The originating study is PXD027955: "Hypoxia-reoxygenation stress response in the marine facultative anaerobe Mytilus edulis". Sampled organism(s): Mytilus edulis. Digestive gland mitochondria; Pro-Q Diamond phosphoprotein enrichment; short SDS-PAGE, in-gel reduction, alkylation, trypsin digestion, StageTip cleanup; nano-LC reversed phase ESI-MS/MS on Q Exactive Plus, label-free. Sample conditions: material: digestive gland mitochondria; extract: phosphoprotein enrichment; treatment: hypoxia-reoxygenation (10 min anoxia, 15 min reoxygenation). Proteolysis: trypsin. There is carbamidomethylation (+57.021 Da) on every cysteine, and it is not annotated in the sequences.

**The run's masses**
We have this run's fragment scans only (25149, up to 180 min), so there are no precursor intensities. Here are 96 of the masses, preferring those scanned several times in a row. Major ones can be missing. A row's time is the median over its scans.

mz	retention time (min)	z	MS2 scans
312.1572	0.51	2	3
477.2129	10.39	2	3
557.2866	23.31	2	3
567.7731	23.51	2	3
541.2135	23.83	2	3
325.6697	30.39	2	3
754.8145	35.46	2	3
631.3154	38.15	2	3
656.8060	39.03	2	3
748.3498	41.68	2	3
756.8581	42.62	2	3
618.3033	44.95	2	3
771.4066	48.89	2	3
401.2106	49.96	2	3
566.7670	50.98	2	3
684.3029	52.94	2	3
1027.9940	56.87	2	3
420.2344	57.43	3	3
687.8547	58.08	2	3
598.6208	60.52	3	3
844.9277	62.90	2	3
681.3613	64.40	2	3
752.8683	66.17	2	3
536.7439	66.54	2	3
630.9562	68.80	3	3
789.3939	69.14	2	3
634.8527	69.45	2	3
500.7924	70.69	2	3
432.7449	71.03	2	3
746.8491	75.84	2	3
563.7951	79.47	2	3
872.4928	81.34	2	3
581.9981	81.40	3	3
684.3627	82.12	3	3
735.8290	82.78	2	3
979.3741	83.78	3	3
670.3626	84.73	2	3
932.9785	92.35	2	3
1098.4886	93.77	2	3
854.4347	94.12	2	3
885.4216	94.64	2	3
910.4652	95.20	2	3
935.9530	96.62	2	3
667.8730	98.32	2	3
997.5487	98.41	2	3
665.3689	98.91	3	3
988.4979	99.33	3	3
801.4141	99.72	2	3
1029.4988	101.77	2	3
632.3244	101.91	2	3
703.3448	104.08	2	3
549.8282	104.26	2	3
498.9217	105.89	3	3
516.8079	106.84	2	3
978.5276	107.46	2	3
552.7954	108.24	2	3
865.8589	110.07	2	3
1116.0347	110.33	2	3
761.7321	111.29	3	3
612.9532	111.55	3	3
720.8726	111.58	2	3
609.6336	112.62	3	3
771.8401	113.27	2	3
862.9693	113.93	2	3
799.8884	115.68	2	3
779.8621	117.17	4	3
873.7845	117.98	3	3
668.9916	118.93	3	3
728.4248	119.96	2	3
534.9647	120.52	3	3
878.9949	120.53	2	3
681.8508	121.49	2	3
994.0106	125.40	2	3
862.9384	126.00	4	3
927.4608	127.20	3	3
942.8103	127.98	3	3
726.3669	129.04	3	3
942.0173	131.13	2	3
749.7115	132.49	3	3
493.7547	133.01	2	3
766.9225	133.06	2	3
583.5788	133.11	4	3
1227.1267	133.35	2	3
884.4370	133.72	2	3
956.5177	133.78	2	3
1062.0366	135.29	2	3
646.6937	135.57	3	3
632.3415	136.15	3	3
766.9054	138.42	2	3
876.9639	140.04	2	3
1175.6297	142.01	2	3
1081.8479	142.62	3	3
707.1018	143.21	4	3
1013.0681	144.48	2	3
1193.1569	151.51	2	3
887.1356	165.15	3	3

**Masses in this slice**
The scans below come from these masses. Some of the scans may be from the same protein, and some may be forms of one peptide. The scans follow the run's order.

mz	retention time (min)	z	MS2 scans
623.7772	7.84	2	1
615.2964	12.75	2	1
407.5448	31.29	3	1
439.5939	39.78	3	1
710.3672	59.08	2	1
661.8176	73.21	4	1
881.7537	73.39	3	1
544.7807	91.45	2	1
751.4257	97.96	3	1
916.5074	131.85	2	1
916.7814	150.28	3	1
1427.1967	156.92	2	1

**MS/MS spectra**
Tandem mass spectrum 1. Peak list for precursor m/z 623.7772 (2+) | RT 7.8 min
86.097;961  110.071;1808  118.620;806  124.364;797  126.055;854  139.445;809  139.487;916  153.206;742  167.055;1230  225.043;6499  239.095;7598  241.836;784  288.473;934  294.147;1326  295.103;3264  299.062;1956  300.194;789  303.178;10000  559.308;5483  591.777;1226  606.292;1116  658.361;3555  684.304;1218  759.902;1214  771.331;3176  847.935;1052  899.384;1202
Assigned peaks: [(86.097, "imm. L/I"), (110.071, "imm. H"), (303.178, "y2+"), (591.777, "precursor-CH4SO++"), (684.304, "y5+"), (771.331, "y6+"), (899.384, "y7+")]
Candidates, best first:
- ISM[+15.9949]QSHEDQR (90%)

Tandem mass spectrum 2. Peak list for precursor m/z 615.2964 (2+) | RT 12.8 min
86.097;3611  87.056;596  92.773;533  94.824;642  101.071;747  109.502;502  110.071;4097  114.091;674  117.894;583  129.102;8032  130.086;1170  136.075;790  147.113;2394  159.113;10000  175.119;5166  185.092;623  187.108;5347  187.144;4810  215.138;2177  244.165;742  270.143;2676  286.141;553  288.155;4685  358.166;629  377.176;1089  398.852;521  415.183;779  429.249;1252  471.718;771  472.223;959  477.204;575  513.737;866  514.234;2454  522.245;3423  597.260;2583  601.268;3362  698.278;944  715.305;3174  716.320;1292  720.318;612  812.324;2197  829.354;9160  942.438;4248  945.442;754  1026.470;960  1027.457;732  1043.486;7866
Assigned peaks: [(86.097, "imm. L/I"), (87.056, "imm. N"), (110.071, "imm. H"), (159.113, "a2+"), (175.119, "y1+"), (187.108, "b2+"), (187.144, "int. TL-CO"), (215.138, "int. TL"), (270.143, "b3-H2O+"), (288.155, "b3+"), (358.166, "y6++"), (377.176, "y3+"), (415.183, "y7++"), (471.718, "y8++"), (513.737, "y9-NH3++"), (514.234, "y4+"), (522.245, "y9++"), (601.268, "y5+"), (698.278, "y6-NH3+"), (715.305, "y6+"), (812.324, "y7-NH3+"), (829.354, "y7+"), (942.438, "y8+"), (1026.470, "y9-NH3+"), (1043.486, "y9+")]
Candidates, best first:
- SVTLNNSHSDR (99%)

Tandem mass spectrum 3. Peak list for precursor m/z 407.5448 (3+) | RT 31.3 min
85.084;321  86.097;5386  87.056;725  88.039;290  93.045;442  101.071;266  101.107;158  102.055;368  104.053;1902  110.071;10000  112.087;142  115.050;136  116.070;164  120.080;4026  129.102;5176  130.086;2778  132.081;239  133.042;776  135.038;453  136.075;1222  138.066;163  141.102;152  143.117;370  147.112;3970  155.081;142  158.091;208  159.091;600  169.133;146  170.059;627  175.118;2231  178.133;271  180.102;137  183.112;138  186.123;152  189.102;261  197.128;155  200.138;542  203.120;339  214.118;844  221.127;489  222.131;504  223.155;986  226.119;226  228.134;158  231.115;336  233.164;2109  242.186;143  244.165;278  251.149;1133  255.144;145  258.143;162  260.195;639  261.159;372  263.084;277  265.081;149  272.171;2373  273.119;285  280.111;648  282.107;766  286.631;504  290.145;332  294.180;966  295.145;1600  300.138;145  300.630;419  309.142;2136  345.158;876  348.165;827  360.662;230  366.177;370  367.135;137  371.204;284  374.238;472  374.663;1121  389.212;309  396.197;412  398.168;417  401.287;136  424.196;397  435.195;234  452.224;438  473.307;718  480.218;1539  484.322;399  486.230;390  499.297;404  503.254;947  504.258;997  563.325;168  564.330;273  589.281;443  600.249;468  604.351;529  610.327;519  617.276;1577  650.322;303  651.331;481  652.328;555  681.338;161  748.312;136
Assigned peaks: [(86.097, "imm. L/I"), (87.056, "imm. N"), (88.039, "imm. D"), (101.107, "imm. K"), (104.053, "imm. M"), (110.071, "imm. H"), (129.102, "y1-H2O+"), (130.086, "y1-NH3+"), (147.112, "y1+"), (186.123, "int. VN-CO"), (200.138, "int. NI-CO"), (203.120, "int. MV-CO"), (214.118, "int. VN"), (223.155, "a2+"), (228.134, "int. NI"), (231.115, "int. MV"), (242.186, "y2-H2O+"), (251.149, "b2+"), (260.195, "y2+"), (300.138, "b5-H2O++"), (300.630, "b5-NH3++"), (309.142, "b5++"), (345.158, "int. MVN"), (348.165, "b3-H2O+"), (366.177, "b3+"), (367.135, "int. DNH"), (371.204, "y6++"), (374.238, "y3+"), (374.663, "b6++"), (424.196, "b7++"), (452.224, "a4+"), (473.307, "y4+"), (480.218, "b4+"), (589.281, "a5+"), (600.249, "b5-NH3+"), (604.351, "y5+"), (617.276, "b5+"), (748.312, "b6+")]
Candidates, best first:
- HLDNHMVNIK (99%)

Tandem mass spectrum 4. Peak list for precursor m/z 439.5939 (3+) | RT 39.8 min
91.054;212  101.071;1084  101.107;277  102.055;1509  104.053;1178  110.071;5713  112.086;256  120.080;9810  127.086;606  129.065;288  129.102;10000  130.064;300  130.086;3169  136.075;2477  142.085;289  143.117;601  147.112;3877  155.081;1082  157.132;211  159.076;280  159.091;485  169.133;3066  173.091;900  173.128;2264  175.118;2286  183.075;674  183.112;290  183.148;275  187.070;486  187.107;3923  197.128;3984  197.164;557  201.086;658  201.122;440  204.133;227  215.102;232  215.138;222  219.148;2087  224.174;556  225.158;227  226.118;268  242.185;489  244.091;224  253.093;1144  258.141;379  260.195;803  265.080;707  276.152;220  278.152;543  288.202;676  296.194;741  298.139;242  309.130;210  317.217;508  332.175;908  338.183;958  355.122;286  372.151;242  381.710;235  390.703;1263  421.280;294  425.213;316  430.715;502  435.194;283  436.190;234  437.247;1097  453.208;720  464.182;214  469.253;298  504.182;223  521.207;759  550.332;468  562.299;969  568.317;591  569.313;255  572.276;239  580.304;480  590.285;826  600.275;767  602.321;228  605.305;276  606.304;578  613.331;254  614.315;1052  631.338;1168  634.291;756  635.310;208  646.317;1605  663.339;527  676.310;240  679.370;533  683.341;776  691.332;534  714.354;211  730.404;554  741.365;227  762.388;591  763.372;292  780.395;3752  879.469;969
Assigned peaks: [(101.107, "a1+"), (110.071, "imm. H"), (129.102, "y1-H2O+"), (130.086, "y1-NH3+"), (147.112, "y1+"), (224.174, "b2-H2O+"), (225.158, "b2-NH3+"), (242.185, "b2+"), (260.195, "y2+"), (276.152, "y5-NH3++"), (296.194, "int. PVV"), (309.130, "int. NHG"), (317.217, "y3+"), (390.703, "y7++"), (421.280, "b4-NH3+"), (437.247, "y4-NH3+"), (521.207, "int. PDNHG"), (568.317, "y5+"), (634.291, "int. PDNHGI"), (683.341, "y6+"), (762.388, "y7-H2O+"), (763.372, "y7-NH3+"), (780.395, "y7+"), (879.469, "y8+")]
Candidates, best first:
- KLPVVPDNHGIK (99%)

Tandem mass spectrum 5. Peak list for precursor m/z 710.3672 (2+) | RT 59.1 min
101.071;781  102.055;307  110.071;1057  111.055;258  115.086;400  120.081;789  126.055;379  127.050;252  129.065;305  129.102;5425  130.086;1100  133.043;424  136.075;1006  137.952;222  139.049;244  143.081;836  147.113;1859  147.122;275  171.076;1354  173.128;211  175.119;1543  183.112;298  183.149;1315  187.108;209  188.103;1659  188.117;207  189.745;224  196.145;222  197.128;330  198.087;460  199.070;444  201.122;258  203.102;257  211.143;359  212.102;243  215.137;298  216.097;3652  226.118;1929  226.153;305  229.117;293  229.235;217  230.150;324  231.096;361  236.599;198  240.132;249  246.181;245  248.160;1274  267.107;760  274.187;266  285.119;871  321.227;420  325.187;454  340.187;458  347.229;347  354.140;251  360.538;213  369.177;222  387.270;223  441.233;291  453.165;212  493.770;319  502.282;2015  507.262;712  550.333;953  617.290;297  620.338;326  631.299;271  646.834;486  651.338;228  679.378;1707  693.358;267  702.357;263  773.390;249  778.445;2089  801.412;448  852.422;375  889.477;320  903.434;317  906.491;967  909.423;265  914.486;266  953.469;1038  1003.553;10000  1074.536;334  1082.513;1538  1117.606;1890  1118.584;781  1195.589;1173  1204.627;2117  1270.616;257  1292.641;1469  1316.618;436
Assigned peaks: [(101.071, "imm. Q"), (102.055, "imm. E"), (136.075, "imm. Y"), (175.119, "y1+"), (188.103, "a2+"), (198.087, "b2-H2O+"), (199.070, "b2-NH3+"), (201.122, "int. VE-CO"), (212.102, "int. NP"), (216.097, "b2+"), (226.118, "int. PQ"), (229.117, "int. VE"), (274.187, "y2+"), (285.119, "b3-H2O+"), (325.187, "int. PQV"), (387.270, "y3+"), (493.770, "y8-NH3++"), (502.282, "y8++"), (550.333, "y4+"), (617.290, "int. PQVEY"), (679.378, "y5+"), (778.445, "y6+"), (889.477, "y7-NH3+"), (1003.553, "y8+"), (1117.606, "y9+"), (1204.627, "y10+")]
Candidates, best first:
- NTSNPQVEYIVR (99%)

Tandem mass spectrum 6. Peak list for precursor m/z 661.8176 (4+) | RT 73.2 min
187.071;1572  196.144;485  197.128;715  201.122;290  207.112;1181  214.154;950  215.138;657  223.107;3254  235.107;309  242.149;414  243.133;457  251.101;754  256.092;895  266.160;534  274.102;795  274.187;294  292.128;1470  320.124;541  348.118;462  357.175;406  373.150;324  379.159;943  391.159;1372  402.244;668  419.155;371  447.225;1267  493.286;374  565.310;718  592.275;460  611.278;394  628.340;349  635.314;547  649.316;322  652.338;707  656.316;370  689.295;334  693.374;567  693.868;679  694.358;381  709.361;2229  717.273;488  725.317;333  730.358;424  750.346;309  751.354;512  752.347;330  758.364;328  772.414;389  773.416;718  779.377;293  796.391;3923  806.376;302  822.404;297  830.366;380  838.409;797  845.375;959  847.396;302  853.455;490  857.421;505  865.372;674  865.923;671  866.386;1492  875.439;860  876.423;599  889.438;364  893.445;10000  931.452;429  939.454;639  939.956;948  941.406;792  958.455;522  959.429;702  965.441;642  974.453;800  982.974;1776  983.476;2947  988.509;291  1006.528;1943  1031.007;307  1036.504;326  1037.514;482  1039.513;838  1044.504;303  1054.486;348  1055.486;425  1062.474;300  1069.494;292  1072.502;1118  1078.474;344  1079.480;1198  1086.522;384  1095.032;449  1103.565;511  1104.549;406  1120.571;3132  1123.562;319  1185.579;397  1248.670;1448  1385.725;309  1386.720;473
Assigned peaks: [(187.071, "b2+"), (201.122, "int. IS"), (207.112, "int. SF-CO"), (214.154, "int. QI-CO"), (223.107, "int. SY-CO"), (235.107, "int. SF"), (242.149, "int. QI"), (251.101, "int. SY"), (256.092, "b3-H2O+"), (266.160, "int. HK"), (274.102, "b3+"), (274.187, "y2+"), (292.128, "int. YQ"), (379.159, "int. SYQ"), (402.244, "y3+"), (419.155, "b4-H2O+"), (447.225, "y8++"), (493.286, "int. HKNL"), (565.310, "y4+"), (635.314, "y5-NH3+"), (652.338, "y5+"), (709.361, "y6+"), (796.391, "y7+"), (822.404, "y14++"), (865.923, "y15++"), (875.439, "y8-H2O+"), (876.423, "y8-NH3+"), (893.445, "y8+"), (939.454, "y16++"), (939.956, "y16++ isotope"), (974.453, "y17-NH3++"), (982.974, "y17++"), (983.476, "y17++ isotope"), (988.509, "y9-H2O+"), (1006.528, "y9+"), (1031.007, "y18-NH3++"), (1039.513, "y18++"), (1095.032, "y19-NH3++"), (1120.571, "y10+"), (1248.670, "y11+"), (1385.725, "y12+"), (1386.720, "y12+ isotope")]
Candidates, best first:
- ADSYQISFSEEHKNLPSGSYQVR at M+2 (95%)

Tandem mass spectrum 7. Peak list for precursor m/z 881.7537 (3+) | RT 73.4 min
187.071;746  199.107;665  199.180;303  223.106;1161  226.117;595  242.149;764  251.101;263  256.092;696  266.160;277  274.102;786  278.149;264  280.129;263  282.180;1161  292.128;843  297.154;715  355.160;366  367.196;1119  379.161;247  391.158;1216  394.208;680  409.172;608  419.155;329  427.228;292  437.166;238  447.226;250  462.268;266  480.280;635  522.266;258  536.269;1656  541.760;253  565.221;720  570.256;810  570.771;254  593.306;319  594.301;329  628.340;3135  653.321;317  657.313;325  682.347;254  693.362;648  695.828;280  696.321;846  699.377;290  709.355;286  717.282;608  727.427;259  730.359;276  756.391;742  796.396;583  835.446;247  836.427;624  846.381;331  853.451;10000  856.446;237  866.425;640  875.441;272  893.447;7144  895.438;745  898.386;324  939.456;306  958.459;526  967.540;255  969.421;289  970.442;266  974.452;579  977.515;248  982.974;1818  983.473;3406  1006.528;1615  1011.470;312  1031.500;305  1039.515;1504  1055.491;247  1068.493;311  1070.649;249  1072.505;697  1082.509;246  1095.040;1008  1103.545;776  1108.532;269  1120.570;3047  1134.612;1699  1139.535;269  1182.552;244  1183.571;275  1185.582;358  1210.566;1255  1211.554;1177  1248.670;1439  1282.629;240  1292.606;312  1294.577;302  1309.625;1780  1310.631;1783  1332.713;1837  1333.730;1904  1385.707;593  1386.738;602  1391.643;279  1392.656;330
Assigned peaks: [(187.071, "b2+"), (256.092, "b3-H2O+"), (274.102, "b3+"), (379.161, "int. SYQ"), (409.172, "a4+"), (419.155, "b4-H2O+"), (437.166, "b4+"), (447.226, "y8++"), (565.221, "b5+"), (693.362, "y12++"), (709.355, "y6+"), (796.396, "y7+"), (875.441, "y8-H2O+"), (893.447, "y8+"), (939.456, "y16++"), (974.452, "y17-NH3++"), (982.974, "y17++"), (983.473, "y17++ isotope"), (1006.528, "y9+"), (1039.515, "y18++"), (1095.040, "y19-NH3++"), (1103.545, "y19++"), (1120.570, "y10+"), (1248.670, "y11+")]
Candidates, best first:
- ADSYQISFSEEHKNLPSGSYQVR at M+1 (99%)

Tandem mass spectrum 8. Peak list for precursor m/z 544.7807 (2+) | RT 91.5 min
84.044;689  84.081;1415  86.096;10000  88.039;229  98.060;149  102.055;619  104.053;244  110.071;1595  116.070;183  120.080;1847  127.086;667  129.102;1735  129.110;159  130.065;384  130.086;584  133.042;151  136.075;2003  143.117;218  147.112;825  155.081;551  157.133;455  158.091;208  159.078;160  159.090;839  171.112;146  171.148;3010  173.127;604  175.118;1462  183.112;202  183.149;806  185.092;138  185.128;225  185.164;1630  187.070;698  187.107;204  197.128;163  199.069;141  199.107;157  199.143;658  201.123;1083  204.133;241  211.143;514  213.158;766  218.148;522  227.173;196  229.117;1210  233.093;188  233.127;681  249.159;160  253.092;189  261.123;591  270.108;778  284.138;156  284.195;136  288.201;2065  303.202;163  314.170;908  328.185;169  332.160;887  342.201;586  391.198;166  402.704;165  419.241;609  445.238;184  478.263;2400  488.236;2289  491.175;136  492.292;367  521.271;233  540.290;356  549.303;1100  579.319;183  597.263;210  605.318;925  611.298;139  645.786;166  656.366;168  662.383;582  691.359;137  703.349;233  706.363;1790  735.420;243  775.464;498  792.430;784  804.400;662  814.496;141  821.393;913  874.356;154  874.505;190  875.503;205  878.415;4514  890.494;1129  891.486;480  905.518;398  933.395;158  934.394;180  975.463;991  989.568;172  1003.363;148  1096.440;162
Assigned peaks: [(86.096, "imm. L/I"), (88.039, "imm. D"), (104.053, "imm. M"), (158.091, "y1-NH3+"), (159.090, "imm. W"), (175.118, "y1+"), (183.149, "a2+"), (211.143, "b2+"), (270.108, "int. PGD"), (288.201, "y2+"), (419.241, "y3+"), (488.236, "y8++"), (605.318, "y4+"), (706.363, "y5+"), (821.393, "y6+"), (878.415, "y7+"), (975.463, "y8+")]
Candidates, best first:
- LPGDTWMIR (99%)

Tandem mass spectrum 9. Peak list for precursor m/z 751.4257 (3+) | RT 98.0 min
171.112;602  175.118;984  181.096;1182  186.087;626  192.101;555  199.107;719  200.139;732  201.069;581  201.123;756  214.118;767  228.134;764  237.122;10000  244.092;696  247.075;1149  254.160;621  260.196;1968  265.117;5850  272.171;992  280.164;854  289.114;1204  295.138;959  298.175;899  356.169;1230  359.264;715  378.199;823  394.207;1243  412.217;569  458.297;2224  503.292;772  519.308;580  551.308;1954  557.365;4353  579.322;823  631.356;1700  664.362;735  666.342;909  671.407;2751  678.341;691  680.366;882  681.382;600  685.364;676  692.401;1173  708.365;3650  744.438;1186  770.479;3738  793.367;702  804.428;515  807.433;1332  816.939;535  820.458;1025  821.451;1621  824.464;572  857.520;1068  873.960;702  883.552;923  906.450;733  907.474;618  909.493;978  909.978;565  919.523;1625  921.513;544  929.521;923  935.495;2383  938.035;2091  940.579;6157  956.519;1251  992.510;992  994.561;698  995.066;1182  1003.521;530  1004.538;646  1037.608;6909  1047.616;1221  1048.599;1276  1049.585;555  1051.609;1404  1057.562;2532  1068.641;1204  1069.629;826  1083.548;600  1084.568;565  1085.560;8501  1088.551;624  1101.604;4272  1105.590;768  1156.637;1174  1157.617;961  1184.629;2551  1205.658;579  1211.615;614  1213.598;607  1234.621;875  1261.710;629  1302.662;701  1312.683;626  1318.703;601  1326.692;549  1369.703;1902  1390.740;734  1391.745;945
Assigned peaks: [(171.112, "int. GI"), (181.096, "int. PT-H2O"), (186.087, "int. QG"), (199.107, "int. PT"), (200.139, "int. VQ-CO"), (201.123, "int. TV"), (214.118, "int. VN"), (228.134, "int. VQ"), (237.122, "a2+"), (254.160, "int. PR"), (260.196, "y2+"), (265.117, "b2+"), (280.164, "int. PTV-H2O"), (298.175, "int. PTV"), (359.264, "y3+"), (378.199, "b3+"), (412.217, "int. VNPT"), (557.365, "y5+"), (579.322, "int. PRPEV"), (631.356, "b5+"), (671.407, "y6+"), (685.364, "b12++"), (708.365, "int. PRPEVE"), (770.479, "y7+"), (883.552, "y8+"), (929.521, "y17-NH3++"), (938.035, "y17++"), (940.579, "y9+"), (956.519, "b8+"), (1051.609, "y10-NH3+"), (1057.562, "a9+"), (1068.641, "y10+"), (1085.560, "b9+"), (1156.637, "a10+"), (1184.629, "b10+"), (1312.683, "b11+"), (1369.703, "b12+")]
Candidates, best first:
- TYIPRPEVEVQGIVNPTVLK (99%)

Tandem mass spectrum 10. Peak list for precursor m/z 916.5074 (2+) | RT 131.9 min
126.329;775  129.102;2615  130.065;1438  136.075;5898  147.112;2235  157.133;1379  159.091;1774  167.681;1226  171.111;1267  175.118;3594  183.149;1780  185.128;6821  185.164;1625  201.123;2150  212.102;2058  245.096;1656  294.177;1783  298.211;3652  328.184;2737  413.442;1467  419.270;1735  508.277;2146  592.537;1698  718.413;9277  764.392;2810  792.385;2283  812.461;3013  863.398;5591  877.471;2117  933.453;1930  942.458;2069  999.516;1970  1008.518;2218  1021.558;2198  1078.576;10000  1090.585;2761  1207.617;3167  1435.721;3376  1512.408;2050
Assigned peaks: [(129.102, "y1-H2O+"), (147.112, "y1+"), (157.133, "a2+"), (185.128, "b2+"), (298.211, "b3+"), (328.184, "int. IVD"), (508.277, "y4+"), (718.413, "y6+"), (1021.558, "y9+"), (1078.576, "y10+"), (1207.617, "y11+"), (1435.721, "y13+")]
Candidates, best first:
- ALIVDIEGTTTPIDFVK (99%)

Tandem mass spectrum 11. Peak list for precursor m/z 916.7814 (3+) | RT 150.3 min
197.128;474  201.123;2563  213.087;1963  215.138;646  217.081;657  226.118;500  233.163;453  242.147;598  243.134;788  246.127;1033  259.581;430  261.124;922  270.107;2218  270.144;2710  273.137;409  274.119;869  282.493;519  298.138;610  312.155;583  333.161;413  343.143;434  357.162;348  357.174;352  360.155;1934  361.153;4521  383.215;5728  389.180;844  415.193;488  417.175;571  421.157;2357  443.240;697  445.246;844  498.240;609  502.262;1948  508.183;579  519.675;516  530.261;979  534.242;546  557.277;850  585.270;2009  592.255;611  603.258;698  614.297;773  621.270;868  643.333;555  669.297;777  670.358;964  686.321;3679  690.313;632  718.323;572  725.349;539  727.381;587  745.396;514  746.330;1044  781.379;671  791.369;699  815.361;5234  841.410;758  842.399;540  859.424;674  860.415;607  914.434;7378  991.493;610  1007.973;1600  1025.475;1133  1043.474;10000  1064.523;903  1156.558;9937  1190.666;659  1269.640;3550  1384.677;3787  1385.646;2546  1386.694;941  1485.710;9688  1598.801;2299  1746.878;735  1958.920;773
Assigned peaks: [(197.128, "int. IT-H2O"), (201.123, "b2+"), (213.087, "int. PD"), (215.138, "int. IT"), (217.081, "int. TD"), (243.134, "int. IE"), (246.127, "int. LC-CO"), (261.124, "int. LM[+15.9949]"), (270.107, "int. GPD"), (274.119, "int. LC"), (333.161, "a3+"), (343.143, "b3-H2O+"), (360.155, "int. PDF"), (361.153, "b3+"), (383.215, "y3+"), (417.175, "int. GPDF"), (421.157, "int. CLM[+15.9949]"), (498.240, "y4+"), (534.242, "int. LCLM[+15.9949]"), (557.277, "b5-CH4SO+"), (585.270, "y5+"), (603.258, "b5-H2O+"), (621.270, "b5+"), (669.297, "y6-NH3+"), (670.358, "b6-CH4SO+"), (686.321, "y6+"), (727.381, "b7-CH4SO+"), (791.369, "b7+"), (815.361, "y7+"), (914.434, "y8+"), (1007.973, "y18++"), (1025.475, "y9-H2O+"), (1043.474, "y9+"), (1064.523, "y19++"), (1156.558, "y10+"), (1269.640, "y11+"), (1384.677, "y12+"), (1485.710, "y13+"), (1598.801, "y14+")]
Candidates, best first:
- SLCLM[+15.9949]LGPDFITDIIEVETSDHAR (99%)

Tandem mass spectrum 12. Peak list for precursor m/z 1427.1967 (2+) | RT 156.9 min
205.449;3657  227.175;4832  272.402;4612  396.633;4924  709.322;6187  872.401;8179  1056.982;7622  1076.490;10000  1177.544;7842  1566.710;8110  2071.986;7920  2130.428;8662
Assigned peaks: [(227.175, "b2+"), (872.401, "y8+"), (1076.490, "y10+"), (1177.544, "y11+"), (1566.710, "y14+")]
Candidates, best first:
- LLFANTDDGNLLELFTGFYDTTTGSK (60%)

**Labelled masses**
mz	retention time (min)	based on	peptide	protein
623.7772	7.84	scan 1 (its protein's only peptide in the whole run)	ISM[+15.9949]QSHEDQR	Uncharacterized protein (A0A8S3VLE6) (rests on one peptide)
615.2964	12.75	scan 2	SVTLNNSHSDR	USP47 (A0A8S3PNA9)
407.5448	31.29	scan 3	HLDNHMVNIK	DNAJB11 (A0A8S3TPG5)
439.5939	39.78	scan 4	KLPVVPDNHGIK	Major vault protein (A0A8S3QQT6)
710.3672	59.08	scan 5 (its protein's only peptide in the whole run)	NTSNPQVEYIVR	TTC26 (A0A8S3UCS2) (rests on one peptide)
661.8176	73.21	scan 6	ADSYQISFSEEHKNLPSGSYQVR at M+2	Translocon-associated protein subunit delta (A0A8S3VLV0)
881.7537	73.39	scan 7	ADSYQISFSEEHKNLPSGSYQVR at M+1	Translocon-associated protein subunit delta (A0A8S3VLV0)
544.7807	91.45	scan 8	LPGDTWMIR	Major vault protein (A0A8S3QQT6)
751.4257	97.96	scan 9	TYIPRPEVEVQGIVNPTVLK	Major vault protein (A0A8S3QQT6)
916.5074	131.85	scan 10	ALIVDIEGTTTPIDFVK	Enolase-phosphatase E1 (A0A8S3UGB7)
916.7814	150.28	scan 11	SLCLM[+15.9949]LGPDFITDIIEVETSDHAR	Major vault protein (A0A8S3QQT6)
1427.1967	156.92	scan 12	LLFANTDDGNLLELFTGFYDTTTGSK (uncertain)	Enolase-phosphatase E1 (A0A8S3UGB7), if the peptide is right

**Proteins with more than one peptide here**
- Scans 4, 8, 9 and 11: 4 peptides of Major vault protein (MEDL_12087, A0A8S3QQT6). These scans cover residues 851-862, 889-908, 1091-1099 and 1257-1280 of its 1565 residues.